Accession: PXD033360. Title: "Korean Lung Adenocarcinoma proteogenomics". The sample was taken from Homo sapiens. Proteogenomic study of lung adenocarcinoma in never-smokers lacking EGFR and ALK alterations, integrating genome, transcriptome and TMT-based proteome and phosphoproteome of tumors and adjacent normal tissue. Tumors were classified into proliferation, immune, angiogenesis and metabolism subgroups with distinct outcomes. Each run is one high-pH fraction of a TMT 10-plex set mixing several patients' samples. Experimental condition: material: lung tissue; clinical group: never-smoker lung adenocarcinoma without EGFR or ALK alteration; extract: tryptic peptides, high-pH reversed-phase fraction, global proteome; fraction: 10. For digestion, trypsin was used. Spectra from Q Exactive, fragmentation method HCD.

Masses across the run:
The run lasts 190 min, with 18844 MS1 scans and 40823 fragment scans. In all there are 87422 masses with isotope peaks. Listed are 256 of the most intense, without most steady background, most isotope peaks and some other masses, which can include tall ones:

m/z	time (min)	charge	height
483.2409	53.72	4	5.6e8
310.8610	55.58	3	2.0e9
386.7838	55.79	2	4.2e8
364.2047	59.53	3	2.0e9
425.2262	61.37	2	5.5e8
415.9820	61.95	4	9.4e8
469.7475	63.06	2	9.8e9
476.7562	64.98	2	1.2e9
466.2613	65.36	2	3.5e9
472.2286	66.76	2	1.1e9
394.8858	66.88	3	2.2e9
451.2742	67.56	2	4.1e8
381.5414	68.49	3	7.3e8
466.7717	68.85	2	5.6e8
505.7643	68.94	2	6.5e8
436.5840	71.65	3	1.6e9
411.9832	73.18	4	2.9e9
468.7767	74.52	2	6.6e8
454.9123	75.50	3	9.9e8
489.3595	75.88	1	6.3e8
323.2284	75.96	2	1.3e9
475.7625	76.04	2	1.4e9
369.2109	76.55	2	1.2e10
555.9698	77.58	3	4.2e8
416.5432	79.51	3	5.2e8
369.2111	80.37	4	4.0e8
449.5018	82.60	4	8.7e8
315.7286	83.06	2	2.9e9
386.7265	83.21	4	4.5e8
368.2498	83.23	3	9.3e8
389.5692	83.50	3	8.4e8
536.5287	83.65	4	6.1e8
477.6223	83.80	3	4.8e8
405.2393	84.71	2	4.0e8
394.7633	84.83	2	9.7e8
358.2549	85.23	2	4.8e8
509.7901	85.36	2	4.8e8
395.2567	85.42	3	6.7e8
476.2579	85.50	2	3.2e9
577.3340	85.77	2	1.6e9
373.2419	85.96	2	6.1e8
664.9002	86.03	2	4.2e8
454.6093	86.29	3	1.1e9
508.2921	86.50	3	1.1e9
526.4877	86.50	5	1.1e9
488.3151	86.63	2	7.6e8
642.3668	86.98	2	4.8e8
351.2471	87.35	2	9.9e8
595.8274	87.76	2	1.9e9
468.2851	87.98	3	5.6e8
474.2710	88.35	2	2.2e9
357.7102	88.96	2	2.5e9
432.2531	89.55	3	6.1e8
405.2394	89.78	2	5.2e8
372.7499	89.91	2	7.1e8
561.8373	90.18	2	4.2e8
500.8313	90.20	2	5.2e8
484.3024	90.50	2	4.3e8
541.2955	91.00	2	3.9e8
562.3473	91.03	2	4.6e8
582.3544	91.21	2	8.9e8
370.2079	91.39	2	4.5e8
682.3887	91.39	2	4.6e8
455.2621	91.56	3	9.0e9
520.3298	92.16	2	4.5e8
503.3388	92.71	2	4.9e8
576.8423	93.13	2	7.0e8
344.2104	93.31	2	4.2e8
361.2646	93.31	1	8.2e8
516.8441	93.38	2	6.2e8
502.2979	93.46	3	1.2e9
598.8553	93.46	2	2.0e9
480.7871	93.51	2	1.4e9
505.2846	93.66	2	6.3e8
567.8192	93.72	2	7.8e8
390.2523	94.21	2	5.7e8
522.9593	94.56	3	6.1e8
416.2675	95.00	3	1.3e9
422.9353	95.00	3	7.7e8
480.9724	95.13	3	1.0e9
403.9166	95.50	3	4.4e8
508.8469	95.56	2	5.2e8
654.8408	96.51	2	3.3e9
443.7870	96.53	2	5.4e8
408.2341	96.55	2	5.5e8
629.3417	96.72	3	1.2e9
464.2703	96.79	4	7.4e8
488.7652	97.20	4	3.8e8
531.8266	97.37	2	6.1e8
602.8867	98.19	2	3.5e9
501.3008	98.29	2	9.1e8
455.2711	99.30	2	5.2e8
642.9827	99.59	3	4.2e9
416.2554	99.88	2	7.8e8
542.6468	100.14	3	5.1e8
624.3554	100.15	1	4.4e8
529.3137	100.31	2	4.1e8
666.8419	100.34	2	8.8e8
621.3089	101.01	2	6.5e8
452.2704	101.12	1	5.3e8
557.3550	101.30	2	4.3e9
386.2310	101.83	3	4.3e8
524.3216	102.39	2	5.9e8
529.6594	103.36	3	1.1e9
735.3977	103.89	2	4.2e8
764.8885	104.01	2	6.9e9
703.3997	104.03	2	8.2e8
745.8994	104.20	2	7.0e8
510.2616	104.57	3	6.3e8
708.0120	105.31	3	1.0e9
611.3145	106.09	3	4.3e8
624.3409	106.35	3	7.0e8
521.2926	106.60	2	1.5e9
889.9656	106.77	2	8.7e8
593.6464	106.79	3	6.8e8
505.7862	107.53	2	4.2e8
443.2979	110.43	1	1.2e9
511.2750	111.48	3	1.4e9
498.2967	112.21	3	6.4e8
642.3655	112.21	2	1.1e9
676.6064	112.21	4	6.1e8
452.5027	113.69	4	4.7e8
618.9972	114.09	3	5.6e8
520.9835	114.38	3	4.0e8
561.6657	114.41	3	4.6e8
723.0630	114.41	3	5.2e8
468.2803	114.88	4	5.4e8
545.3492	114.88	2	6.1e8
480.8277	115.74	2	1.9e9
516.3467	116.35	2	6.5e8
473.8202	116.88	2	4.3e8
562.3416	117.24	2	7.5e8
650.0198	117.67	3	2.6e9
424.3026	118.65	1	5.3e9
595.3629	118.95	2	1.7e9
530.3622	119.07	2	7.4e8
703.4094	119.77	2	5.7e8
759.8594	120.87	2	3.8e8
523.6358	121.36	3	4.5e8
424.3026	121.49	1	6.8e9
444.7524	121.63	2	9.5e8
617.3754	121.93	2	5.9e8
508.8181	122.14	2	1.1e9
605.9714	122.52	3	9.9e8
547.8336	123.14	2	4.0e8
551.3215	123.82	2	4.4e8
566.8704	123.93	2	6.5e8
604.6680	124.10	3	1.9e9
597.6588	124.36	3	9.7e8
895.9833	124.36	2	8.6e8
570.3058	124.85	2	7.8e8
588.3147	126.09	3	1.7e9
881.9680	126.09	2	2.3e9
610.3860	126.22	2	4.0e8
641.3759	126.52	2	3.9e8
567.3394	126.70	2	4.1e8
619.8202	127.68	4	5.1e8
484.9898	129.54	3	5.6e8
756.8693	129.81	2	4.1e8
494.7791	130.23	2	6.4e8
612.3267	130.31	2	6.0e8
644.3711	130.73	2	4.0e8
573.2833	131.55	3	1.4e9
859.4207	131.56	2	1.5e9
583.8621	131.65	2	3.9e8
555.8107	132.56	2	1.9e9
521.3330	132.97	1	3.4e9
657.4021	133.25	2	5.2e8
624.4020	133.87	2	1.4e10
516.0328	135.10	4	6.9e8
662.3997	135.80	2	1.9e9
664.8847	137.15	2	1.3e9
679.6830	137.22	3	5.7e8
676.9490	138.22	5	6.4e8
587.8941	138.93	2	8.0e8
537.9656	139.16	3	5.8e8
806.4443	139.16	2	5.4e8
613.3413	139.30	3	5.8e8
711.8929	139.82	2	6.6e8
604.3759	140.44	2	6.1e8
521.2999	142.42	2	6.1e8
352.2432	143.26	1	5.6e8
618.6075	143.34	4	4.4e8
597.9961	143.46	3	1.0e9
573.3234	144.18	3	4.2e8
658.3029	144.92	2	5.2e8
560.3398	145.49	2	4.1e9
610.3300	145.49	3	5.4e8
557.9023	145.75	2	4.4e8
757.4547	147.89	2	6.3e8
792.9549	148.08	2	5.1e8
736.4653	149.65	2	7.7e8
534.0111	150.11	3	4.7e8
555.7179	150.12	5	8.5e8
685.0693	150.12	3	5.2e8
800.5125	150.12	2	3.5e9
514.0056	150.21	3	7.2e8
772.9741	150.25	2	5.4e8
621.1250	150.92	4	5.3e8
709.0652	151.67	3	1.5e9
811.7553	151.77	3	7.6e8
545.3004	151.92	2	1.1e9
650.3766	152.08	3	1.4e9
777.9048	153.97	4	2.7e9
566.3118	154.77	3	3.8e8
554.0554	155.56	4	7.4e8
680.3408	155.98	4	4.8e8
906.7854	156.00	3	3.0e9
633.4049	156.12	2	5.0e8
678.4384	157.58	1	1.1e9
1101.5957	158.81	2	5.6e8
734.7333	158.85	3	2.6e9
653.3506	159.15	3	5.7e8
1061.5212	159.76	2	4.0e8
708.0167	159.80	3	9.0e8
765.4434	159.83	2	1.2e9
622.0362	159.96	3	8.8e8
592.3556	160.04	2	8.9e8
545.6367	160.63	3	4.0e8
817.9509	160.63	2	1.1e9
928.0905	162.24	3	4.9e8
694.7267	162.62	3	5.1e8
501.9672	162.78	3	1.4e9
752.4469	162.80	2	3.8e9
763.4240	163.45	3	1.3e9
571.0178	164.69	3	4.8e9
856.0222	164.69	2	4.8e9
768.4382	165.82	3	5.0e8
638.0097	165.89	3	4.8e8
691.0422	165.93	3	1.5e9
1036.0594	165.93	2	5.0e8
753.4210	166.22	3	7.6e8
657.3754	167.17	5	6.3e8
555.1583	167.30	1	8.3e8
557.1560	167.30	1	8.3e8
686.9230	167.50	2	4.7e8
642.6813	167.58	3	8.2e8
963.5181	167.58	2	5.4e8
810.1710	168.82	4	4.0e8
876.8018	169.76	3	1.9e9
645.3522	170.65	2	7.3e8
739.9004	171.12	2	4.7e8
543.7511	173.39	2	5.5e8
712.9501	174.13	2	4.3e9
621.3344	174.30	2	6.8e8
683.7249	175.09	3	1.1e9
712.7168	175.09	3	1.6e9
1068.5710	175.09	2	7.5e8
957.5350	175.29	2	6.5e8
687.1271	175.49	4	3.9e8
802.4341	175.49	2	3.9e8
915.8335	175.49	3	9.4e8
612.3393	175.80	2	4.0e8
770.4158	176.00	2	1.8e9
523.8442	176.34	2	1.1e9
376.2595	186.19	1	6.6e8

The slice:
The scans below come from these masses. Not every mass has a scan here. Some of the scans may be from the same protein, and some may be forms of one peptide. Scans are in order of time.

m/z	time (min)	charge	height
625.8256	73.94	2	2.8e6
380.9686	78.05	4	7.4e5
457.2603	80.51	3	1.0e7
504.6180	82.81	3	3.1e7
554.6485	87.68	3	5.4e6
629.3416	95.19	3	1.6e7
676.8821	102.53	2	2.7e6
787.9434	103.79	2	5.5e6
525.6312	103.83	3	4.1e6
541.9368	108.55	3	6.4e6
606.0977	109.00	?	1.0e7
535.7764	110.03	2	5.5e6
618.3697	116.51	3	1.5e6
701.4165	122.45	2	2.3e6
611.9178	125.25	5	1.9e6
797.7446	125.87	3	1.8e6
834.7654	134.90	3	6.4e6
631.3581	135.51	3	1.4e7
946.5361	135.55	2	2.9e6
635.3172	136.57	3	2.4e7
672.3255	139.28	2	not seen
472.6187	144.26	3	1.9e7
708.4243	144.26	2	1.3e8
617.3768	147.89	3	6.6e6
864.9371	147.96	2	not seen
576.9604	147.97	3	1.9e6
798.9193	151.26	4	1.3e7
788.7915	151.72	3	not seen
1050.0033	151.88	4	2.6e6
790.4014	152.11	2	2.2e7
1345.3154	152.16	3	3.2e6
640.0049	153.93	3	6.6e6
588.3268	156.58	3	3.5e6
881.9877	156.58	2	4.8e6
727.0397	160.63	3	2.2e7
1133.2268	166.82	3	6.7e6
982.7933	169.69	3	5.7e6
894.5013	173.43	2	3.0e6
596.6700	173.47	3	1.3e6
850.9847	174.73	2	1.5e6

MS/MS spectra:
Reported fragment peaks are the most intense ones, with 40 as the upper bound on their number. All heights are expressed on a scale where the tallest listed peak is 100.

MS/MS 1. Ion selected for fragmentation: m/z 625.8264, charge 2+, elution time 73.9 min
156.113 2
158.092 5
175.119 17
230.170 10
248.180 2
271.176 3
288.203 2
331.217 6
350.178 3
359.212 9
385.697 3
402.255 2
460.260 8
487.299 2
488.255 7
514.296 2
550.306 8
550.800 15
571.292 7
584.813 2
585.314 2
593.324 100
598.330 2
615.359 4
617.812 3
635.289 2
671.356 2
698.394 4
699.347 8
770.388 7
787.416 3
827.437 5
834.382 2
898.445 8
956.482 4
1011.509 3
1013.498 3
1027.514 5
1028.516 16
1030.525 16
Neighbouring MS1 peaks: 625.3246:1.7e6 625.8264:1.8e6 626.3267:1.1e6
Candidate peptides:
1) (+229.16)-EEM(+15.99)QAQLR via the M+1 peak	very strong
Annotation:
* 175.12 = y1
* 288.20 = y2
* 487.30 = y4
* 615.36 = y5
* 359.21 = b1
* 488.26 = b2
* 635.29 = b3
* 834.38 = b5
* 158.09 = y1-NH3
* 271.18 = y2-NH3
* 598.33 = y5-NH3
* 698.39 = y6-CH4SO
* 827.44 = y7-CH4SO
* 571.29 = b3-CH4SO
* 699.35 = b4-CH4SO
* 770.39 = b5-CH4SO
* 898.45 = b6-CH4SO
* 331.22 = a1
* 460.26 = a2
* 593.32 = prec-CH4SO(2+)
* 230.17 = whole tag

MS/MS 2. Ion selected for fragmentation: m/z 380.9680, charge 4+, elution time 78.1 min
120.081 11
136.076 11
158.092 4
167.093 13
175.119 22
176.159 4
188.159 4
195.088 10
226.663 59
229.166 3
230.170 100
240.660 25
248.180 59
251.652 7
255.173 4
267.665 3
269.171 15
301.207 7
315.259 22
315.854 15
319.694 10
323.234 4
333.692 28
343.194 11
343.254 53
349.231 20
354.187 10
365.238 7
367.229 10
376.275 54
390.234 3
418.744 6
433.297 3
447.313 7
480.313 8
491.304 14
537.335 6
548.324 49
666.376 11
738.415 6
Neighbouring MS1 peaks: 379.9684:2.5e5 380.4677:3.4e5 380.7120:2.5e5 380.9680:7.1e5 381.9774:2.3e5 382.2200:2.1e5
Candidate peptides:
1) (+229.16)-LHGQ(+0.98)LGHGDK(+229.16)	strong
Annotation:
* 376.28 = y1
* 491.30 = y2
* 548.32 = y3
* 343.19 = y4(2+)
* 343.25 = b1
* 480.31 = b2
* 240.66 = b2(2+)
* 537.34 = b3
* 269.17 = b3(2+)
* 666.38 = b4
* 333.69 = b4(2+)
* 390.23 = b5(2+)
* 418.74 = b6(2+)
* 315.26 = a1
* 167.09 = HG-CO internal
* 195.09 = HG internal
* 230.17 = whole tag

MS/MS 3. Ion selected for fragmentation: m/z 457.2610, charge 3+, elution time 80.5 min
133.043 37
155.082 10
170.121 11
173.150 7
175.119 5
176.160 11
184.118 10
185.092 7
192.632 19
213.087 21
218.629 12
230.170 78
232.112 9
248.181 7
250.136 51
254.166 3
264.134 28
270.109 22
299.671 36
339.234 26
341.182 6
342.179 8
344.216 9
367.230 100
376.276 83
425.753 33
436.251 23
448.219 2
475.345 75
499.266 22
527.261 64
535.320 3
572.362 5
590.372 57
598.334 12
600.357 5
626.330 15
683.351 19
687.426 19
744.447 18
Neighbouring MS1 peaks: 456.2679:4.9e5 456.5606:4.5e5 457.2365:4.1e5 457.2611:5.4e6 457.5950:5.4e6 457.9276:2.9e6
Candidate peptides:
1) (+229.16)-HC(+57.02)VGPDVK(+229.16)	very strong
Annotation:
* 376.28 = y1
* 475.35 = y2
* 590.37 = y3
* 687.43 = y4
* 344.22 = y4(2+)
* 744.45 = y5
* 367.23 = b1
* 184.12 = b1(2+)
* 527.26 = b2
* 264.13 = b2(2+)
* 626.33 = b3
* 683.35 = b4
* 342.18 = b4(2+)
* 448.22 = b6(2+)
* 572.36 = y3-H2O
* 339.23 = a1
* 499.27 = a2
* 598.33 = a3
* 155.08 = GP internal
* 185.09 = PD-CO internal
* 213.09 = PD internal
* 270.11 = GPD internal
* 133.04 = immonium C(cam)
* 230.17 = whole tag

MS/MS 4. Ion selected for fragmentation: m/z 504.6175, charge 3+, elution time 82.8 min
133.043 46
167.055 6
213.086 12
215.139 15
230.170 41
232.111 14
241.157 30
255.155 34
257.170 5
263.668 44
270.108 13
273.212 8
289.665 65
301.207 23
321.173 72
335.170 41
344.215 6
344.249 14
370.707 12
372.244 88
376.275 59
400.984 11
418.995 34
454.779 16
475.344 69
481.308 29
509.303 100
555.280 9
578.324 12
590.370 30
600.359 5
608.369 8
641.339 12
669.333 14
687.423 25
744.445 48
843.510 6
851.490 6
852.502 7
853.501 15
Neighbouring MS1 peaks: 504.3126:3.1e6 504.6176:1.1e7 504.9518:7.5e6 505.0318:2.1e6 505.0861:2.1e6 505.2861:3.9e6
Relative to scan 3, the neutral mass is about 142.07 Da heavier. Shared peaks include that scan's y1, y2, y3, y4, y4(2+) and y5. Shifted by that mass, divided by the ion's charge: scan 3's b1 to 509.30 (b3 here), b1(2+) to 255.16 (b3(2+) here), b2 to 669.33 (b4 here), b2(2+) to 335.17 (b4(2+) here).
Candidate peptides:
1) (+229.16)-AAHC(+57.02)VGPDVK(+229.16)	very strong
Annotation:
* 376.28 = y1
* 475.34 = y2
* 590.37 = y3
* 687.42 = y4
* 344.22 = y4(2+)
* 744.45 = y5
* 843.51 = y6
* 301.21 = b1
* 372.24 = b2
* 509.30 = b3
* 255.16 = b3(2+)
* 669.33 = b4
* 335.17 = b4(2+)
* 273.21 = a1
* 344.25 = a2
* 481.31 = a3
* 641.34 = a4
* 213.09 = PD internal
* 270.11 = GPD internal
* 133.04 = immonium C(cam)
* 230.17 = whole tag

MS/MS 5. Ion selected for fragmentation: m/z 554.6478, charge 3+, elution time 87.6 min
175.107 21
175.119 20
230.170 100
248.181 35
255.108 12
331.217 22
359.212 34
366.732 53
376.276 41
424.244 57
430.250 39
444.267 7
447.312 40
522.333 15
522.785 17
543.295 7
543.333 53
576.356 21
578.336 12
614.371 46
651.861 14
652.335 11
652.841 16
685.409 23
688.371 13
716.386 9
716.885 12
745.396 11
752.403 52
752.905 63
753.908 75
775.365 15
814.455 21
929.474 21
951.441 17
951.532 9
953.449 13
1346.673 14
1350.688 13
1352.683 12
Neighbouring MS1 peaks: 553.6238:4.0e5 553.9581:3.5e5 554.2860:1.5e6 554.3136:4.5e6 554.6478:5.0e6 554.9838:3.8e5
Candidate peptides:
1) (+229.16)-EALAAEDREAK(+229.16) via the M+1 peak	very strong
Annotation:
* 376.28 = y1
* 447.31 = y2
* 576.36 = y3
* 366.73 = y4(2+)
* 424.24 = y5(2+)
* 651.86 = y10(2+)
* 359.21 = b1
* 430.25 = b2
* 543.33 = b3
* 614.37 = b4
* 685.41 = b5
* 814.46 = b6
* 929.47 = b7
* 543.30 = b8(2+)
* 331.22 = a1
* 230.17 = whole tag

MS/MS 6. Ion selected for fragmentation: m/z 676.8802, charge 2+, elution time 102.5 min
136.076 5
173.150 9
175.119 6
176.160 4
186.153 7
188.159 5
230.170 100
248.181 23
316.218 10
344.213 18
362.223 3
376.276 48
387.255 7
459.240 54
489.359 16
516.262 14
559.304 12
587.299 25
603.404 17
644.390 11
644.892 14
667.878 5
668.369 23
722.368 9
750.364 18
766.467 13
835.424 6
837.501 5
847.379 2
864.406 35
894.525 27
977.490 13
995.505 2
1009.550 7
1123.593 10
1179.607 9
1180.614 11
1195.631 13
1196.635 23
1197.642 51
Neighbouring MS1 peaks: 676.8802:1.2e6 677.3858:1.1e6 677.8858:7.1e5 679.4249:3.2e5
Candidate peptides:
1) (+229.16)-NDGAYNIK(+229.16)	very strong
Annotation:
* 376.28 = y1
* 489.36 = y2
* 603.40 = y3
* 766.47 = y4
* 837.50 = y5
* 894.53 = y6
* 1009.55 = y7
* 344.21 = b1
* 459.24 = b2
* 516.26 = b3
* 587.30 = b4
* 750.36 = b5
* 864.41 = b6
* 977.49 = b7
* 847.38 = b6-NH3
* 316.22 = a1
* 559.30 = a4
* 722.37 = a5
* 667.88 = prec-H2O(2+)
* 668.37 = prec-NH3(2+)
* 136.08 = immonium Y
* 230.17 = whole tag

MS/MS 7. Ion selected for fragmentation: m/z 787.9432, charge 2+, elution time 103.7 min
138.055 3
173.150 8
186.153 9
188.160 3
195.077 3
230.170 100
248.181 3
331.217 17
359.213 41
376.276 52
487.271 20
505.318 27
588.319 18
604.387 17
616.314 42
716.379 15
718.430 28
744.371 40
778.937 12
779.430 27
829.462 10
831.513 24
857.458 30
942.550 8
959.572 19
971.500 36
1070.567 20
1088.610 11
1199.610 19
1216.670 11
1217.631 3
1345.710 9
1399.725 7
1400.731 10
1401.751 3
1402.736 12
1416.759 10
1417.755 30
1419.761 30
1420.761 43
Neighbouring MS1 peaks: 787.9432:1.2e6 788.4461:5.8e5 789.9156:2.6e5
Candidate peptides:
1) (+229.16)-EQEQLNVEK(+229.16)	very strong
Annotation:
* 376.28 = y1
* 505.32 = y2
* 604.39 = y3
* 718.43 = y4
* 831.51 = y5
* 959.57 = y6
* 1088.61 = y7
* 1216.67 = y8
* 359.21 = b1
* 487.27 = b2
* 616.31 = b3
* 744.37 = b4
* 857.46 = b5
* 971.50 = b6
* 1070.57 = b7
* 1199.61 = b8
* 942.55 = y6-NH3
* 331.22 = a1
* 588.32 = a3
* 716.38 = a4
* 829.46 = a5
* 778.94 = prec-H2O(2+)
* 779.43 = prec-NH3(2+)
* 230.17 = whole tag

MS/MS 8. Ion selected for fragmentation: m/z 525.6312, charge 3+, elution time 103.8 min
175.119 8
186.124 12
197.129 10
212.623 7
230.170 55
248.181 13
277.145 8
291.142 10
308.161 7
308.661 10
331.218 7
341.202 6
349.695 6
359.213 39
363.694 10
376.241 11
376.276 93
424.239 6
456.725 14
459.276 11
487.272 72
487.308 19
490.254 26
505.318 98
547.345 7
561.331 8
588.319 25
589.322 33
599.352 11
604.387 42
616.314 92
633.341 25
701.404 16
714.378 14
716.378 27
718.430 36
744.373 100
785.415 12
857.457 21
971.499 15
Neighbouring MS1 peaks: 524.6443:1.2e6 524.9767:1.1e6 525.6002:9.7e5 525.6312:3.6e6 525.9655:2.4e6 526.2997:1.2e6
The same neutral mass as scan 7, at another charge and at about the same time. Recurring here: that scan's b3, b4, b5, b6, y1, y2, y3 and y4.
Candidate peptides:
1) (+229.16)-EQEQLNVEK(+229.16)	very strong
Annotation:
* 376.28 = y1
* 505.32 = y2
* 604.39 = y3
* 718.43 = y4
* 359.21 = b1
* 487.27 = b2
* 616.31 = b3
* 744.37 = b4
* 857.46 = b5
* 971.50 = b6
* 487.31 = y2-H2O
* 701.40 = y4-NH3
* 331.22 = a1
* 459.28 = a2
* 588.32 = a3
* 716.38 = a4
* 230.17 = whole tag

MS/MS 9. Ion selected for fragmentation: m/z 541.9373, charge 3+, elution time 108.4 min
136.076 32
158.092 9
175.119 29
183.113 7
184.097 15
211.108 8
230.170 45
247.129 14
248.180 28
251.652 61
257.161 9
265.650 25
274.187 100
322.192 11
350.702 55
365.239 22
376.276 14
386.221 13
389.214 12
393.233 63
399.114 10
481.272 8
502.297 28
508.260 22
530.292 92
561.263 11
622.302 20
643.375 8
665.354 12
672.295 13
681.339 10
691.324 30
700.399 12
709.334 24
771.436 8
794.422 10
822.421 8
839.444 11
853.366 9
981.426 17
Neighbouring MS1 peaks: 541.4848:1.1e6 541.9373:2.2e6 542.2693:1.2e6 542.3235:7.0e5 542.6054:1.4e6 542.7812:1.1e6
Candidate peptides:
1) (+229.16)-YHLGAYT(+27.99)GDDVR	strong
Annotation:
* 175.12 = y1
* 274.19 = y2
* 389.21 = y3
* 561.26 = y5
* 853.37 = y7
* 981.43 = y9
* 393.23 = b1
* 530.29 = b2
* 265.65 = b2(2+)
* 643.38 = b3
* 322.19 = b3(2+)
* 700.40 = b4
* 350.70 = b4(2+)
* 771.44 = b5
* 386.22 = b5(2+)
* 158.09 = y1-NH3
* 257.16 = y2-NH3
* 672.30 = y6-H2O
* 365.24 = a1
* 502.30 = a2
* 136.08 = immonium Y
* 230.17 = whole tag

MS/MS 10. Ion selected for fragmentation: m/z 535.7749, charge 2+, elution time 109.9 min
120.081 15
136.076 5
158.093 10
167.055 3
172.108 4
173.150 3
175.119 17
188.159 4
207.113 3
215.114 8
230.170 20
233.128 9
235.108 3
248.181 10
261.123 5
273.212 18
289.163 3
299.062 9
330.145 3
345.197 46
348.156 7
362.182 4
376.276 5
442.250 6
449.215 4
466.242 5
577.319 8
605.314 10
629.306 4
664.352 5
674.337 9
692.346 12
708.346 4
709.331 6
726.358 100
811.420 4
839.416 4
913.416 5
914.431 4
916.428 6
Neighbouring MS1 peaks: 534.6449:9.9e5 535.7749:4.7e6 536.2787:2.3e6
Candidate peptides:
1) (+229.16)-DPYSFGR	very strong
Annotation:
* 175.12 = y1
* 466.24 = y4
* 629.31 = y5
* 726.36 = y6
* 345.20 = b1
* 442.25 = b2
* 605.31 = b3
* 692.35 = b4
* 839.42 = b5
* 158.09 = y1-NH3
* 215.11 = y2-NH3
* 362.18 = y3-NH3
* 449.22 = y4-NH3
* 708.35 = y6-H2O
* 709.33 = y6-NH3
* 674.34 = b4-H2O
* 577.32 = a3
* 664.35 = a4
* 811.42 = a5
* 207.11 = SF-CO internal
* 233.13 = PY-CO internal
* 235.11 = SF internal
* 261.12 = PY internal
* 330.15 = PYS-H2O internal
* 348.16 = PYS internal
* 120.08 = immonium F
* 136.08 = immonium Y
* 230.17 = whole tag

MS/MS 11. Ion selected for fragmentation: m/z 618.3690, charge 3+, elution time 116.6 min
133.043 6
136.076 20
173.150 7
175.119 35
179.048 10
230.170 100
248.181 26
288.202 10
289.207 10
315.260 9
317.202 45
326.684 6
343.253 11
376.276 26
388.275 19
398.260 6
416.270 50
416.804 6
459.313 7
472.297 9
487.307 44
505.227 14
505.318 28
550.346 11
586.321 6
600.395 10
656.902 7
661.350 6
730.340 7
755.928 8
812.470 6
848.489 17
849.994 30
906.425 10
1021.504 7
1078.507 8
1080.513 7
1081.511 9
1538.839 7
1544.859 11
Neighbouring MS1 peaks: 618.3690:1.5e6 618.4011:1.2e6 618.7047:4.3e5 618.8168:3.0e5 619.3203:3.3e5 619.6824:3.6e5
Candidate peptides:
1) (+229.16)-LEQYEEVK(+229.16)K(+229.16)	weak
Annotation:
* 376.28 = y1
* 416.80 = y3(2+)
* 755.93 = y8(2+)
* 343.25 = b1
* 472.30 = b2
* 1021.50 = b6
* 315.26 = a1
* 136.08 = immonium Y
* 230.17 = whole tag

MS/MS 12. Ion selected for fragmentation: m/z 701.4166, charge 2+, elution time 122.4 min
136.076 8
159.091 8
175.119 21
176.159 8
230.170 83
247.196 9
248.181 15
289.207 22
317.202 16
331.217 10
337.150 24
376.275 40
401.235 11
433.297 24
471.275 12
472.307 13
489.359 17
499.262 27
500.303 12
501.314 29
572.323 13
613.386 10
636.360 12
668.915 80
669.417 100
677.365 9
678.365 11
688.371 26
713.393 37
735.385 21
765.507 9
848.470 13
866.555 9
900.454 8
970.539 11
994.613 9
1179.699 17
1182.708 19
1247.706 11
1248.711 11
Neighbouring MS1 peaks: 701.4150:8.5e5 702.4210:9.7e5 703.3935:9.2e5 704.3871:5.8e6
Candidate peptides:
1) (+229.16)-SM(+15.99)ATYILK(+229.16) via the M+1 peak	strong
Annotation:
* 376.28 = y1
* 489.36 = y2
* 765.51 = y4
* 866.56 = y5
* 317.20 = b1
* 471.28 = b3-CH4SO
* 572.32 = b4-CH4SO
* 735.39 = b5-CH4SO
* 848.47 = b6-CH4SO
* 289.21 = a1
* 668.92 = prec-CH4SO(2+)
* 136.08 = immonium Y
* 230.17 = whole tag
* 669.42 = prec-CH4SO(2+) 13C

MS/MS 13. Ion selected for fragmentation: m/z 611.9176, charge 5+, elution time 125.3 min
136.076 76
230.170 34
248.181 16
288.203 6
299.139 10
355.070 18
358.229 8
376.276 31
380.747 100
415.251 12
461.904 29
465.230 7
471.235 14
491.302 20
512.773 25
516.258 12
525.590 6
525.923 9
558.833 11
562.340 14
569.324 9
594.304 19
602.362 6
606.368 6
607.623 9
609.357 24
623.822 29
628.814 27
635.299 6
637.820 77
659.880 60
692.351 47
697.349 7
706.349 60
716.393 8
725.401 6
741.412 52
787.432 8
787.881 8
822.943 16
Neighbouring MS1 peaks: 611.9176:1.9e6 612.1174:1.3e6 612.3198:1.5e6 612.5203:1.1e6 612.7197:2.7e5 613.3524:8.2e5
Candidate peptides:
1) (+229.16)-QGPGPSRDYSHYYTTIQDLRDK(+229.16)	very strong
Annotation:
* 376.28 = y1
* 491.30 = y2
* 380.75 = y4(2+)
* 558.83 = y7(2+)
* 609.36 = y8(2+)
* 659.88 = y9(2+)
* 741.41 = y10(2+)
* 822.94 = y11(2+)
* 358.23 = b1
* 415.25 = b2
* 569.32 = b4
* 512.77 = b8(2+)
* 594.30 = b9(2+)
* 637.82 = b10(2+)
* 706.35 = b11(2+)
* 471.24 = b11(3+)
* 787.88 = b12(2+)
* 525.59 = b12(3+)
* 628.81 = b10-H2O(2+)
* 697.35 = b11-H2O(2+)
* 136.08 = immonium Y
* 230.17 = whole tag
* 525.92 = b12(3+) 13C

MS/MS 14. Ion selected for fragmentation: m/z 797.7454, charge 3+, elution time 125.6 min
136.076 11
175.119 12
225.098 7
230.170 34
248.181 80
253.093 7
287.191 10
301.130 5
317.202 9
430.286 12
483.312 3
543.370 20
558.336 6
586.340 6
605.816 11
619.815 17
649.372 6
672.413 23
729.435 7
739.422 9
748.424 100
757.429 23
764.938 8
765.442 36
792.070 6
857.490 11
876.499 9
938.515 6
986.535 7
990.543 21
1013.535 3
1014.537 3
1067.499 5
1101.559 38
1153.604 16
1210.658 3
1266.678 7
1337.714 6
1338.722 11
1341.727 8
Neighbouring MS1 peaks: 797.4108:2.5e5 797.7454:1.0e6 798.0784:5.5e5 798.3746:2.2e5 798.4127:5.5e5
Candidate peptides:
1) (+229.16)-SLLEGQEDHYNNLS(+27.99)ASK(+229.16)	weak
2) (+229.16)-SLLEGQEDHYNNLSAS(+27.99)K(+229.16)	weak
Positional isomers that this scan does not fully resolve.
Annotation (best match):
* 649.37 = y4
* 876.50 = y6
* 990.54 = y7
* 1153.60 = y8
* 317.20 = b1
* 430.29 = b2
* 543.37 = b3
* 672.41 = b4
* 729.44 = b5
* 857.49 = b6
* 986.54 = b7
* 1101.56 = b8
* 619.82 = b9(2+)
* 792.07 = prec-NH3(3+)
* 136.08 = immonium Y
* 230.17 = whole tag

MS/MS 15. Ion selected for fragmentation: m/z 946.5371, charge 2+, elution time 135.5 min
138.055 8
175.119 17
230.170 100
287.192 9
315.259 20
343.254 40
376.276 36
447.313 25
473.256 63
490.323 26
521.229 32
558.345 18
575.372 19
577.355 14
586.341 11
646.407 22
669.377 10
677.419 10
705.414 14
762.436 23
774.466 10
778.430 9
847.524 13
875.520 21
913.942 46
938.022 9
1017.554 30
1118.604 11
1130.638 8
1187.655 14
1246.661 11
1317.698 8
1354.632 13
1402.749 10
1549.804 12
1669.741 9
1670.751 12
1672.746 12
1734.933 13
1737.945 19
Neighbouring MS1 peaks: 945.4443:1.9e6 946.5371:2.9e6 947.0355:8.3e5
Candidate peptides:
1) (+229.16)-LFSQGIGGEQAQAK(+229.16)	very strong
Annotation:
* 376.28 = y1
* 447.31 = y2
* 575.37 = y3
* 646.41 = y4
* 774.47 = y5
* 1017.55 = y8
* 1130.64 = y9
* 1187.66 = y10
* 1402.75 = y12
* 1549.80 = y13
* 343.25 = b1
* 490.32 = b2
* 577.36 = b3
* 705.41 = b4
* 762.44 = b5
* 875.52 = b6
* 1118.60 = b9
* 1246.66 = b10
* 1317.70 = b11
* 558.35 = y3-NH3
* 315.26 = a1
* 677.42 = a4
* 847.52 = a6
* 938.02 = prec-NH3(2+)
* 230.17 = whole tag

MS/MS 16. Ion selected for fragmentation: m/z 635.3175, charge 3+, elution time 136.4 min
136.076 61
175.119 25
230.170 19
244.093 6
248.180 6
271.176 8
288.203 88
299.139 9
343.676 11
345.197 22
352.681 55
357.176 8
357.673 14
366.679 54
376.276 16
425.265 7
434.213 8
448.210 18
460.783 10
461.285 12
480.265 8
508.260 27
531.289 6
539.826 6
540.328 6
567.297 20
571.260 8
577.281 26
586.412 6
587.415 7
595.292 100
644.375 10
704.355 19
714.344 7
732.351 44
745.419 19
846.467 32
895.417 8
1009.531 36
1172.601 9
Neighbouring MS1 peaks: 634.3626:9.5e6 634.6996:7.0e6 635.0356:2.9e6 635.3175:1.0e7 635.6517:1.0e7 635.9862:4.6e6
Candidate peptides:
1) (+229.16)-DYSHYYTTIQDLR	very strong
Annotation:
* 175.12 = y1
* 288.20 = y2
* 531.29 = y4
* 644.38 = y5
* 745.42 = y6
* 846.47 = y7
* 1009.53 = y8
* 1172.60 = y9
* 345.20 = b1
* 508.26 = b2
* 595.29 = b3
* 732.35 = b4
* 366.68 = b4(2+)
* 895.42 = b5
* 448.21 = b5(2+)
* 271.18 = y2-NH3
* 577.28 = b3-H2O
* 714.34 = b4-H2O
* 357.67 = b4-H2O(2+)
* 571.26 = b7-H2O(2+)
* 480.27 = a2
* 567.30 = a3
* 704.36 = a4
* 244.09 = QD internal
* 357.18 = IQD internal
* 136.08 = immonium Y
* 230.17 = whole tag

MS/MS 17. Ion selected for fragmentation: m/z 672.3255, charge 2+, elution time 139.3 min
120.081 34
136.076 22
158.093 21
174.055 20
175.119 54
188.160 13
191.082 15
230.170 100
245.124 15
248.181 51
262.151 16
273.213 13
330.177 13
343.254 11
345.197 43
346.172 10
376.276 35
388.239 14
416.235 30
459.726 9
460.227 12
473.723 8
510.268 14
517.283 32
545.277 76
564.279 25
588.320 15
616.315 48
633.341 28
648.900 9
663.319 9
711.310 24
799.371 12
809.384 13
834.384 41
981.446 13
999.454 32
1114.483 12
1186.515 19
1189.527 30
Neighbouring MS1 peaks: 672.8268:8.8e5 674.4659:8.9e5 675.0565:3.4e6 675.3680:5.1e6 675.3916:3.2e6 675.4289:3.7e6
Candidate peptides:
1) (+229.16)-DAEAW(+31.99)FTSR	strong
Annotation:
* 175.12 = y1
* 262.15 = y2
* 510.27 = y4
* 799.37 = y6
* 999.45 = y8
* 345.20 = b1
* 416.24 = b2
* 545.28 = b3
* 616.32 = b4
* 834.38 = b5
* 981.45 = b6
* 158.09 = y1-NH3
* 245.12 = y2-NH3
* 346.17 = y3-NH3
* 711.31 = y5-NH3
* 388.24 = a2
* 517.28 = a3
* 588.32 = a4
* 663.32 = prec-H2O(2+)
* 120.08 = immonium F
* 230.17 = whole tag

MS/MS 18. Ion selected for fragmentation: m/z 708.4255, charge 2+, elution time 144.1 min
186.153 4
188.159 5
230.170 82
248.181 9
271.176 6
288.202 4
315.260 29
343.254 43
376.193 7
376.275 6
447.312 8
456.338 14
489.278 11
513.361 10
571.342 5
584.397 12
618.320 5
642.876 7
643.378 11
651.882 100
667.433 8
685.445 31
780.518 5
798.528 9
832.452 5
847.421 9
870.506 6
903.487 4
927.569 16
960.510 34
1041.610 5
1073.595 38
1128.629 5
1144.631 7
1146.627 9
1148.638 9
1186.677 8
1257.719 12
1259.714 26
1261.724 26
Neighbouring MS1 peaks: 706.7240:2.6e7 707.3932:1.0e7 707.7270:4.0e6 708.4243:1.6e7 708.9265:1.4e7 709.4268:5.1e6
Candidate peptides:
1) (+229.16)-ILGATIENSRI	very strong
Annotation:
* 288.20 = y2
* 489.28 = y4
* 618.32 = y5
* 832.45 = y7
* 903.49 = y8
* 960.51 = y9
* 1073.60 = y10
* 343.25 = b1
* 456.34 = b2
* 513.36 = b3
* 584.40 = b4
* 685.45 = b5
* 798.53 = b6
* 927.57 = b7
* 1041.61 = b8
* 642.88 = b10(2+)
* 271.18 = y2-NH3
* 667.43 = b5-H2O
* 780.52 = b6-H2O
* 315.26 = a1
* 230.17 = whole tag
* 643.38 = b10(2+) 13C

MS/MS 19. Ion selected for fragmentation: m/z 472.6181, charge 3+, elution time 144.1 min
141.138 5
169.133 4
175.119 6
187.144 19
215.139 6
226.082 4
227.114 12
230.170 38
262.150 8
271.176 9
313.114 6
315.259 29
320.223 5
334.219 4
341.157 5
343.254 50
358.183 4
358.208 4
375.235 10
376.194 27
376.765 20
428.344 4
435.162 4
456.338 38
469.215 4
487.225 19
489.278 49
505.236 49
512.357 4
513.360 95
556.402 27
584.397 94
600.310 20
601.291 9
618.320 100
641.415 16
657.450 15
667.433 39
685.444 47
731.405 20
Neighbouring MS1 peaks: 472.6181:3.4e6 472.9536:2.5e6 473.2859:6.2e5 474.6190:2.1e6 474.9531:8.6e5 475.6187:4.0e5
Same neutral mass as scan 18, at another charge and at about the same time. The peaks in common include scan 18's b1, b2, b3, b4, b5, y4 and y5.
Candidate peptides:
1) (+229.16)-ILGATIENSRI	very strong
Annotation:
* 375.24 = y3
* 489.28 = y4
* 618.32 = y5
* 731.41 = y6
* 343.25 = b1
* 456.34 = b2
* 513.36 = b3
* 584.40 = b4
* 685.44 = b5
* 271.18 = y2-NH3
* 358.21 = y3-NH3
* 600.31 = y5-H2O
* 601.29 = y5-NH3
* 667.43 = b5-H2O
* 315.26 = a1
* 428.34 = a2
* 556.40 = a4
* 657.45 = a5
* 187.14 = TI-CO internal
* 215.14 = TI internal
* 358.18 = NSR internal
* 487.23 = ENSR internal
* 230.17 = whole tag

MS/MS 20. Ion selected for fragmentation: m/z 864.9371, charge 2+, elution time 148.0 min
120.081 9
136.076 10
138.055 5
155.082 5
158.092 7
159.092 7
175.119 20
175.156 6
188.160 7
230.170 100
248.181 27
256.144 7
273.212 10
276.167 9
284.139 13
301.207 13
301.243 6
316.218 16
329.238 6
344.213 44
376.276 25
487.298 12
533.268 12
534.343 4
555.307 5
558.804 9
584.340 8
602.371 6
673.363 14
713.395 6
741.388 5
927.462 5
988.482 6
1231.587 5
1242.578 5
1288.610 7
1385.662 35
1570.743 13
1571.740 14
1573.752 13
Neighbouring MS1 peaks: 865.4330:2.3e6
Candidate peptides:
1) (+229.16)-NPGGWWEGELQAR	very strong
Annotation:
* 175.12 = y1
* 487.30 = y4
* 673.36 = y6
* 988.48 = y8
* 1231.59 = y10
* 1288.61 = y11
* 1385.66 = y12
* 344.21 = b1
* 555.31 = b4
* 741.39 = b5
* 927.46 = b6
* 1242.58 = b9
* 158.09 = y1-NH3
* 316.22 = a1
* 713.40 = a5
* 159.09 = immonium W
* 230.17 = whole tag

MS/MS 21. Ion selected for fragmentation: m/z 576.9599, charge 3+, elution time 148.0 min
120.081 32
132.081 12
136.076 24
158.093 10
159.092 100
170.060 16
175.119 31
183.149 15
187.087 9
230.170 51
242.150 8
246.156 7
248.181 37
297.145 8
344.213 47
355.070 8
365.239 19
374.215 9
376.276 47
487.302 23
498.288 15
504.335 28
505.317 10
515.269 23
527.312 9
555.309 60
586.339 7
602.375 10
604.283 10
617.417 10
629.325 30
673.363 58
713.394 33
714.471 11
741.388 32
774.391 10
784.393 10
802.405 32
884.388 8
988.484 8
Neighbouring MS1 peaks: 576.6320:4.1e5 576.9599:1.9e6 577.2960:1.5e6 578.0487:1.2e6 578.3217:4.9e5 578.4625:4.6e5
The same neutral mass as scan 20, at another charge and at about the same time. Shared peaks include scan 20's b1, b4, b5, y1, y4, y6 and y8.
Candidate peptides:
1) (+229.16)-NPGGWWEGELQAR	very strong
Annotation:
* 175.12 = y1
* 246.16 = y2
* 374.22 = y3
* 487.30 = y4
* 673.36 = y6
* 802.41 = y7
* 988.48 = y8
* 344.21 = b1
* 498.29 = b3
* 555.31 = b4
* 741.39 = b5
* 158.09 = y1-NH3
* 784.39 = y7-H2O
* 527.31 = a4
* 713.39 = a5
* 242.15 = LQ internal
* 159.09 = immonium W
* 230.17 = whole tag

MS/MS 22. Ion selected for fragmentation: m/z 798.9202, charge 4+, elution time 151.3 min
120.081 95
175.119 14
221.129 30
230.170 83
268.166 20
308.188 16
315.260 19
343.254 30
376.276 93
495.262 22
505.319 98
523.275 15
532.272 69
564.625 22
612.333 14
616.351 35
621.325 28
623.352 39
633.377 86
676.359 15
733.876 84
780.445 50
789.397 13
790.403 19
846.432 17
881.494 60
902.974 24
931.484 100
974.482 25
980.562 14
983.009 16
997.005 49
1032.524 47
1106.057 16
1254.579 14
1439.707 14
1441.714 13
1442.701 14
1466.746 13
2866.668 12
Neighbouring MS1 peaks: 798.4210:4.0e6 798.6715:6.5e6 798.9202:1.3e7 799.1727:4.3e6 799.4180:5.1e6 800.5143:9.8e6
Candidate peptides:
1) (+229.16)-ITEEERHVQDQPLGMAFVTFQEK(+229.16) via the M+2 peak	very strong
Annotation:
* 376.28 = y1
* 505.32 = y2
* 633.38 = y3
* 780.45 = y4
* 881.49 = y5
* 980.56 = y6
* 343.25 = b1
* 612.33 = b8(2+)
* 676.36 = b9(2+)
* 1466.75 = b10
* 733.88 = b10(2+)
* 532.27 = b11(3+)
* 846.43 = b12(2+)
* 564.63 = b12(3+)
* 902.97 = b13(2+)
* 931.48 = b14(2+)
* 621.33 = b14(3+)
* 997.01 = b15(2+)
* 1032.52 = b16(2+)
* 1106.06 = b17(2+)
* 616.35 = y3-NH3
* 308.19 = y3-H2O(2+)
* 789.40 = b11-NH3(2+)
* 315.26 = a1
* 268.17 = PLG internal
* 495.26 = FVTF internal
* 120.08 = immonium F
* 230.17 = whole tag

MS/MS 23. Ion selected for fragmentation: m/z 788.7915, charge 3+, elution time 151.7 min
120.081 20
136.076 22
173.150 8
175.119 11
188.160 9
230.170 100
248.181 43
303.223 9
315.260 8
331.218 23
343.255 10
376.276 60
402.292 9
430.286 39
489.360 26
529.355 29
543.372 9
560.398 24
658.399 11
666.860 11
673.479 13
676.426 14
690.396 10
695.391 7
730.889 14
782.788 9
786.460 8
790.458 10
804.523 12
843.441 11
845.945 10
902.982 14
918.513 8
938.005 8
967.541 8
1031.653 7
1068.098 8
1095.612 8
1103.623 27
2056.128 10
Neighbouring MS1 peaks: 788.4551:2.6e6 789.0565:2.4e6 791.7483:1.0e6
Candidate peptides:
1) (+229.16)-TVVFQQERDQVMLALK(+229.16) via the M+1 peak	very strong
Annotation:
* 376.28 = y1
* 489.36 = y2
* 560.40 = y3
* 673.48 = y4
* 804.52 = y5
* 1031.65 = y7
* 967.54 = y14(2+)
* 331.22 = b1
* 430.29 = b2
* 529.36 = b3
* 676.43 = b4
* 666.86 = b9(2+)
* 730.89 = b10(2+)
* 845.95 = b12(2+)
* 938.01 = b14(2+)
* 543.37 = y3-NH3
* 303.22 = a1
* 402.29 = a2
* 782.79 = prec-NH3(3+)
* 120.08 = immonium F
* 230.17 = whole tag

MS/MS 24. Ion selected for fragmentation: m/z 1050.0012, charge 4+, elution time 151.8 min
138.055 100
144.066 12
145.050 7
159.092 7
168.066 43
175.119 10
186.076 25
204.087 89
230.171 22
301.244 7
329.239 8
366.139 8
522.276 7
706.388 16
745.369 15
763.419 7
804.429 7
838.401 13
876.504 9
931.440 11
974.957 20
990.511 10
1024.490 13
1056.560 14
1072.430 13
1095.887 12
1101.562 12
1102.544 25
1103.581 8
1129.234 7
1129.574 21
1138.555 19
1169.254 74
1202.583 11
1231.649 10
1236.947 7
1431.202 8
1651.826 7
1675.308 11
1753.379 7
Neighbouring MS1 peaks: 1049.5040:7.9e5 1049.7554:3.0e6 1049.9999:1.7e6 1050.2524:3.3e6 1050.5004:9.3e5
Candidate peptides:
1) (+229.16)-VN(+892.32)GTWLQAGVVSWGEGC(+57.02)AQPNRPGIYTR via the M+2 peak	strong
Annotation:
* 175.12 = y1
* 706.39 = y6
* 745.37 = y13(2+)
* 838.40 = y15(2+)
* 931.44 = y16(2+)
* 974.96 = y17(2+)
* 1024.49 = y18(2+)
* 1102.54 = y20(2+)
* 329.24 = b1
* 1056.56 = y9-NH3
* 301.24 = a1
* 138.06 = ox HexNAc fragment
* 144.07 = ox HexNAc fragment
* 168.07 = ox HexNAc-2H2O
* 186.08 = ox HexNAc-H2O
* 204.09 = ox HexNAc
* 366.14 = ox HexHexNAc
* 1101.56 = Y0(3+)
* 1169.25 = Y1(3+)
* 1236.95 = Y2(3+)
* 1651.83 = Y0(2+)
* 1753.38 = Y1(2+)
* 522.28 = PNRPG internal
* 159.09 = immonium W
* 230.17 = whole tag

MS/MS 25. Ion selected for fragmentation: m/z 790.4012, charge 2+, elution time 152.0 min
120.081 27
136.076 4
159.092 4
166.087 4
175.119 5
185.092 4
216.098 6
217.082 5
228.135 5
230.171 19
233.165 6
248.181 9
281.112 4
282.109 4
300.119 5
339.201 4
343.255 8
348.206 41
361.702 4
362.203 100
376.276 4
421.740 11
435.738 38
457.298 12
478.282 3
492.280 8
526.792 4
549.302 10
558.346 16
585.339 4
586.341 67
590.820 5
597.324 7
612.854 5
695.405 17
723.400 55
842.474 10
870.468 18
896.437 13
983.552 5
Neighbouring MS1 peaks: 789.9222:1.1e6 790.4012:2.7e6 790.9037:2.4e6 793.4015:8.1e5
Candidate peptides:
1) (+229.16)-LNEHFLNTTDF	very strong
Annotation:
* 166.09 = y1
* 281.11 = y2
* 343.26 = b1
* 457.30 = b2
* 586.34 = b3
* 723.40 = b4
* 870.47 = b5
* 435.74 = b5(2+)
* 983.55 = b6
* 492.28 = b6(2+)
* 549.30 = b7(2+)
* 590.82 = b8-H2O(2+)
* 558.35 = a3
* 695.41 = a4
* 842.47 = a5
* 216.10 = NT internal
* 217.08 = TD internal
* 228.14 = LN internal
* 120.08 = immonium F
* 230.17 = whole tag

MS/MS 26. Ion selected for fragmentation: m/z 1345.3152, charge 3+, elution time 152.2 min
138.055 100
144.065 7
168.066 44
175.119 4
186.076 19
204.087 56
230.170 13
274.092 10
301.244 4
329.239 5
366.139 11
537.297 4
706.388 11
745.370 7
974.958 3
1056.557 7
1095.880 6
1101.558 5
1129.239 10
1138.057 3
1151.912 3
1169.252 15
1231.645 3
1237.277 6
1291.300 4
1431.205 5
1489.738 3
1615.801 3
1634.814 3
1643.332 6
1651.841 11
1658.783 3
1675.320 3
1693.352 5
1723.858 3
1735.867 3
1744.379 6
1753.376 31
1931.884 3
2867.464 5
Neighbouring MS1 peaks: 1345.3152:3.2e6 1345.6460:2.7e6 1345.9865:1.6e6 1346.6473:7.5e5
Candidate peptides:
1) (+229.16)-VNGTWLQAGVVSWGEGC(+57.02)AQPNRPGIYTR plus an N-glycan near 730 Da; its composition is open, taking the precursor as the M+1 isotope peak	strong
Annotation:
* 175.12 = y1
* 706.39 = y6
* 537.30 = y9(2+)
* 1489.74 = y13
* 745.37 = y13(2+)
* 974.96 = y17(2+)
* 1138.06 = y21(2+)
* 329.24 = b1
* 1056.56 = y9-NH3
* 1658.78 = y15-NH3
* 1931.88 = y17-NH3
* 301.24 = a1
* 138.06 = ox HexNAc fragment
* 144.07 = ox HexNAc fragment
* 168.07 = ox HexNAc-2H2O
* 186.08 = ox HexNAc-H2O
* 204.09 = ox HexNAc
* 366.14 = ox HexHexNAc
* 1101.56 = Y0(3+)
* 1169.25 = Y1(3+)
* 1651.84 = Y0(2+)
* 1753.38 = Y1(2+)
* 230.17 = whole tag

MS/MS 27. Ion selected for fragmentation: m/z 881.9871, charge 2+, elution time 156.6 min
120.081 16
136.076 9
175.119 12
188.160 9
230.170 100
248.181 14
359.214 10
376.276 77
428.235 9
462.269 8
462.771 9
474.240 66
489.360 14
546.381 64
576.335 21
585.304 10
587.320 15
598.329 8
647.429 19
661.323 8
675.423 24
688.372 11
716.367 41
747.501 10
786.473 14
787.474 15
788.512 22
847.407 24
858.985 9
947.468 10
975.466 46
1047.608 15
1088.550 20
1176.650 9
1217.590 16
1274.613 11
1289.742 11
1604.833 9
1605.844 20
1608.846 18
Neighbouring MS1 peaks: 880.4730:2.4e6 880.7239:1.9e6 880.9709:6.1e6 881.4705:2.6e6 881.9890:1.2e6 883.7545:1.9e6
Candidate peptides:
1) (+229.16)-T(+27.99)DLEMQIEGLK(+229.16)	strong
Annotation:
* 376.28 = y1
* 489.36 = y2
* 546.38 = y3
* 675.42 = y4
* 788.51 = y5
* 1047.61 = y7
* 1176.65 = y8
* 1289.74 = y9
* 359.21 = b1
* 474.24 = b2
* 587.32 = b3
* 716.37 = b4
* 847.41 = b5
* 975.47 = b6
* 1088.55 = b7
* 1217.59 = b8
* 1274.61 = b9
* 688.37 = a4
* 947.47 = a6
* 230.17 = whole tag

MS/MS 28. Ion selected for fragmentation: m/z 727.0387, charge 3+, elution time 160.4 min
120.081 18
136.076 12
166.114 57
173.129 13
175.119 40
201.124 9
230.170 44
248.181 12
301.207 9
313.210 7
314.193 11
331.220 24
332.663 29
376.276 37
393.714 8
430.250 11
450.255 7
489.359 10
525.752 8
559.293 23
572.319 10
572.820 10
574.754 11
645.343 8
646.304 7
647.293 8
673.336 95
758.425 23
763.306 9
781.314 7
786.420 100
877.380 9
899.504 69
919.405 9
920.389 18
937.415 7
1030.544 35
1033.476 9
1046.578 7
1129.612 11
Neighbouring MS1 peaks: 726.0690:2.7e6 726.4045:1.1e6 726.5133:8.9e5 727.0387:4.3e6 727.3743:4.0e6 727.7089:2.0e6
Candidate peptides:
1) (+229.16)-AEENLLMVLGTDMSDRR	very strong
Annotation:
* 175.12 = y1
* 331.22 = y2
* 166.11 = y2(2+)
* 332.66 = y5(2+)
* 937.42 = y8
* 525.75 = y9(2+)
* 301.21 = b1
* 430.25 = b2
* 559.29 = b3
* 673.34 = b4
* 786.42 = b5
* 899.50 = b6
* 1030.54 = b7
* 1129.61 = b8
* 313.21 = y2-H2O
* 314.19 = y2-NH3
* 646.30 = y5-H2O
* 647.29 = y5-NH3
* 919.41 = y8-H2O
* 920.39 = y8-NH3
* 1033.48 = y9-NH3
* 645.34 = a4
* 758.43 = a5
* 230.17 = whole tag

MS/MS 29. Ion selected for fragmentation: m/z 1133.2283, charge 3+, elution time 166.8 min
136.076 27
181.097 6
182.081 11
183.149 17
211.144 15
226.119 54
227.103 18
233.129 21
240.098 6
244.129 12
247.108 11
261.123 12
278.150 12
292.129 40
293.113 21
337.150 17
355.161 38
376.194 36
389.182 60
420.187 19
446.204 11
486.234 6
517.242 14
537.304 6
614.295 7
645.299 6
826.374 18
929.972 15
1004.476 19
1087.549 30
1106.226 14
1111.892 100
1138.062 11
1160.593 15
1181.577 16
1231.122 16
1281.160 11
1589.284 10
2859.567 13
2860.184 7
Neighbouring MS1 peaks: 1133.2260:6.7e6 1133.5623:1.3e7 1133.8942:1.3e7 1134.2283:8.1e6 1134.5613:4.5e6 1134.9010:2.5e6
Candidate peptides: no peptide assigned

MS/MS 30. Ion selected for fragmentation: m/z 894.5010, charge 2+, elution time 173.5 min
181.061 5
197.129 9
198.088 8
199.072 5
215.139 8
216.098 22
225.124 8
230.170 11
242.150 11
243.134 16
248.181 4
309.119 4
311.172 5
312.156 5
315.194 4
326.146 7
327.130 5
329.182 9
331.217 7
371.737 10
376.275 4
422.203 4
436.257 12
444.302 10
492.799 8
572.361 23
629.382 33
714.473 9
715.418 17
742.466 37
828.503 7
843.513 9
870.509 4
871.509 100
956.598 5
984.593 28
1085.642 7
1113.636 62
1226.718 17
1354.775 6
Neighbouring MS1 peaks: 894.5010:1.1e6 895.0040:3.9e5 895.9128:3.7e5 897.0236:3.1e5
Candidate peptides:
1) (+229.16)-TLQGLEIELQSQLS	moderate
2) (+229.16)-TIQGLEIELQSQLS	very weak
I/L variants: identical fragment masses.
Annotation (best match):
* 331.22 = b1
* 444.30 = b2
* 572.36 = b3
* 629.38 = b4
* 742.47 = b5
* 871.51 = b6
* 984.59 = b7
* 1113.64 = b8
* 1226.72 = b9
* 1354.78 = b10
* 329.18 = y3-H2O
* 714.47 = a5
* 843.51 = a6
* 956.60 = a7
* 1085.64 = a8
* 198.09 = QS-H2O internal
* 215.14 = LE-CO internal
* 216.10 = QS internal
* 225.12 = LE-H2O internal
* 242.15 = LQ internal
* 243.13 = LE internal
* 230.17 = whole tag

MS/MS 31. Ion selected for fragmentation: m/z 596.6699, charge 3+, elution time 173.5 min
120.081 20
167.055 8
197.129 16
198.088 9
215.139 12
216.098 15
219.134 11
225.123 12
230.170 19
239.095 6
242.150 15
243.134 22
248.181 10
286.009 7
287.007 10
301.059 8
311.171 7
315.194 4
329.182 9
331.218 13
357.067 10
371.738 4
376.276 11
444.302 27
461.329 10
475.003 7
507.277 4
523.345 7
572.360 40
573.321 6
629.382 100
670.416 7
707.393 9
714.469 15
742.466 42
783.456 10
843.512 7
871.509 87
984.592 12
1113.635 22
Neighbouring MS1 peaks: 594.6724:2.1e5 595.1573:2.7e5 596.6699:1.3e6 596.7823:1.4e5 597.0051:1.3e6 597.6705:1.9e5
Candidate peptides:
1) (+229.16)-TLQGLEIELQSQLS	moderate
2) (+229.16)-TIQGLEIELQSQLS	very weak
I/L variants: identical fragment masses.
Annotation (best match):
* 219.13 = y2
* 331.22 = b1
* 444.30 = b2
* 572.36 = b3
* 629.38 = b4
* 742.47 = b5
* 871.51 = b6
* 984.59 = b7
* 1113.64 = b8
* 329.18 = y3-H2O
* 714.47 = a5
* 843.51 = a6
* 198.09 = QS-H2O internal
* 215.14 = LE-CO internal
* 216.10 = QS internal
* 225.12 = LE-H2O internal
* 242.15 = LQ internal
* 243.13 = LE internal
* 230.17 = whole tag

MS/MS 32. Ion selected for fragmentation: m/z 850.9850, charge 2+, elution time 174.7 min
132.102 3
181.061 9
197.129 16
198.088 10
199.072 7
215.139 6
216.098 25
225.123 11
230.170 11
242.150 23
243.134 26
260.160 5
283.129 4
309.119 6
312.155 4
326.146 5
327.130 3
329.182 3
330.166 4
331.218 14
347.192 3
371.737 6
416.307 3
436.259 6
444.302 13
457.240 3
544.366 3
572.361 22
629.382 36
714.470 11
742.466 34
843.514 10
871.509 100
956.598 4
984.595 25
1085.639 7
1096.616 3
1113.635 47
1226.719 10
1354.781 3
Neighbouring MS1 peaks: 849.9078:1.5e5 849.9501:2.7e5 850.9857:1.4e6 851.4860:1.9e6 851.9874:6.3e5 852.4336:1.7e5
Candidate peptides:
1) (+229.16)-TLQGLEIELQSQL	moderate
2) (+229.16)-TIQGLEIELQSQL	very weak
I/L variants: identical fragment masses.
Annotation (best match):
* 132.10 = y1
* 260.16 = y2
* 347.19 = y3
* 331.22 = b1
* 444.30 = b2
* 572.36 = b3
* 629.38 = b4
* 742.47 = b5
* 871.51 = b6
* 984.60 = b7
* 1113.64 = b8
* 1226.72 = b9
* 1354.78 = b10
* 242.15 = y2-H2O
* 243.13 = y2-NH3
* 329.18 = y3-H2O
* 330.17 = y3-NH3
* 457.24 = y4-H2O
* 1096.62 = b8-NH3
* 416.31 = a2
* 544.37 = a3
* 714.47 = a5
* 843.51 = a6
* 956.60 = a7
* 1085.64 = a8
* 198.09 = QS-H2O internal
* 216.10 = QS internal
* 230.17 = whole tag

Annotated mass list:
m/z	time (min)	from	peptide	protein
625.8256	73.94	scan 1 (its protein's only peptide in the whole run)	(+229.16)-EEM(+15.99)QAQLR via the M+1 peak	SUN2 (rests on one peptide)
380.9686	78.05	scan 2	(+229.16)-LHGQ(+0.98)LGHGDK(+229.16)	NEK9
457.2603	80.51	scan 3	(+229.16)-HC(+57.02)VGPDVK(+229.16)	TPSB2 (or a close relative)
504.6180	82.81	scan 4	(+229.16)-AAHC(+57.02)VGPDVK(+229.16)	TPSB2 (or a close relative)
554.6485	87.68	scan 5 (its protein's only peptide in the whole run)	(+229.16)-EALAAEDREAK(+229.16) via the M+1 peak	TRIP11 (rests on one peptide)
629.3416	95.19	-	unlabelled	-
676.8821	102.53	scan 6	(+229.16)-NDGAYNIK(+229.16)	FSCN1
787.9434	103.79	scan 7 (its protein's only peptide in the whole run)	(+229.16)-EQEQLNVEK(+229.16)	TRIP11 (rests on one peptide)
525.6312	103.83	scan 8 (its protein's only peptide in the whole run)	(+229.16)-EQEQLNVEK(+229.16)	TRIP11 (rests on one peptide)
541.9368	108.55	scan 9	(+229.16)-YHLGAYT(+27.99)GDDVR	TPSB2 (or a close relative)
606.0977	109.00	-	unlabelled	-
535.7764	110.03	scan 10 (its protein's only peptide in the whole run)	(+229.16)-DPYSFGR	TMEM63A (rests on one peptide)
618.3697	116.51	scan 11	(+229.16)-LEQYEEVK(+229.16)K(+229.16) (only a guess)	SWAP70, if the peptide is right
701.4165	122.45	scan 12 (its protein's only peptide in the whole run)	(+229.16)-SM(+15.99)ATYILK(+229.16) via the M+1 peak	TMEM63A (rests on one peptide)
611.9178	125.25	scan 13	(+229.16)-QGPGPSRDYSHYYTTIQDLRDK(+229.16)	KRT19 (or a close relative)
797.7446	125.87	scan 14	(+229.16)-SLLEGQEDHYNNLS(+27.99)ASK(+229.16) (site uncertain)	KRT19 (or a close relative)
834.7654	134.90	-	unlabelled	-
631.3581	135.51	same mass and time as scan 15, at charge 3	(+229.16)-LFSQGIGGEQAQAK(+229.16)	COG4
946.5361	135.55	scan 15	(+229.16)-LFSQGIGGEQAQAK(+229.16)	COG4
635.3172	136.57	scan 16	(+229.16)-DYSHYYTTIQDLR	KRT19 (or a close relative)
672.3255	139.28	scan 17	(+229.16)-DAEAW(+31.99)FTSR	KRT19 (or a close relative)
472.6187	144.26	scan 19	(+229.16)-ILGATIENSRI	KRT19 (or a close relative)
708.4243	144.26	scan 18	(+229.16)-ILGATIENSRI	KRT19 (or a close relative)
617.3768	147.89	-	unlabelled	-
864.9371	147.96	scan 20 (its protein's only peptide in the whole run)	(+229.16)-NPGGWWEGELQAR	ITSN1 (rests on one peptide)
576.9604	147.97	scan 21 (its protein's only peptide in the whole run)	(+229.16)-NPGGWWEGELQAR	ITSN1 (rests on one peptide)
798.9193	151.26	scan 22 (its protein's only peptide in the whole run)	(+229.16)-ITEEERHVQDQPLGMAFVTFQEK(+229.16) via the M+2 peak	TMEM63A (rests on one peptide)
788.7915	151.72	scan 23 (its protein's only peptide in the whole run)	(+229.16)-TVVFQQERDQVMLALK(+229.16) via the M+1 peak	TRIP11 (rests on one peptide)
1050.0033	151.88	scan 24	(+229.16)-VN(+892.32)GTWLQAGVVSWGEGC(+57.02)AQPNRPGIYTR via the M+2 peak	TPSB2 (or a close relative)
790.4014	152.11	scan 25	(+229.16)-LNEHFLNTTDF	IDH2
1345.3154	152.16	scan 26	(+229.16)-VNGTWLQAGVVSWGEGC(+57.02)AQPNRPGIYTR plus an N-glycan near 730 Da; its composition is open, taking the precursor as the M+1 isotope peak	TPSB2 (or a close relative)
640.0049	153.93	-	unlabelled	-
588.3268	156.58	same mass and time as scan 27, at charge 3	(+229.16)-T(+27.99)DLEMQIEGLK(+229.16)	KRT19 (or a close relative)
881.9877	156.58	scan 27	(+229.16)-T(+27.99)DLEMQIEGLK(+229.16)	KRT19 (or a close relative)
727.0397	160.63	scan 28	(+229.16)-AEENLLMVLGTDMSDRR	COG4
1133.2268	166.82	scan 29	unlabelled	-
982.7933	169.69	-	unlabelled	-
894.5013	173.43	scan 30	(+229.16)-TLQGLEIELQSQLS (I or L uncertain)	KRT19 (or a close relative)
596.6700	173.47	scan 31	(+229.16)-TLQGLEIELQSQLS (I or L uncertain)	KRT19 (or a close relative)
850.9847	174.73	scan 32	(+229.16)-TLQGLEIELQSQL (I or L uncertain)	KRT19 (or a close relative)

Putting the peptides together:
- Scans 3, 4, 9, 24 and 26: 4 peptides of Tryptase beta-2 (TPSB2, P20231). These scans cover residues 72-81, 192-203 and 232-259 of its 275 residues. Each could also come from a close relative.
- Scans 5, 7, 8 and 23: 3 peptides of Thyroid receptor-interacting protein 11 (TRIP11, Q15643). These scans cover residues 335-343, 1539-1554 and 1598-1608 of its 1979 residues.
- Scans 10, 12 and 22: 3 peptides of Mechanosensitive cation channel TMEM63A (TMEM63A, O94886). These scans cover residues 174-180 and 335-365 of its 807 residues.
- Scans 13, 14, 16, 17, 18, 19, 27, 30, 31 and 32: 8 peptides of Keratin, type I cytoskeletal 19 (KRT19, P08727). These scans cover residues 119-151, 198-208, 266-274, 302-315 and 382-398 of its 400 residues. 3 of the peptides could also come from a close relative.
- Scans 15 and 28: 2 peptides of Conserved oligomeric Golgi complex subunit 4 (COG4, Q9H9E3). These scans cover residues 247-263 and 572-585 of its 785 residues.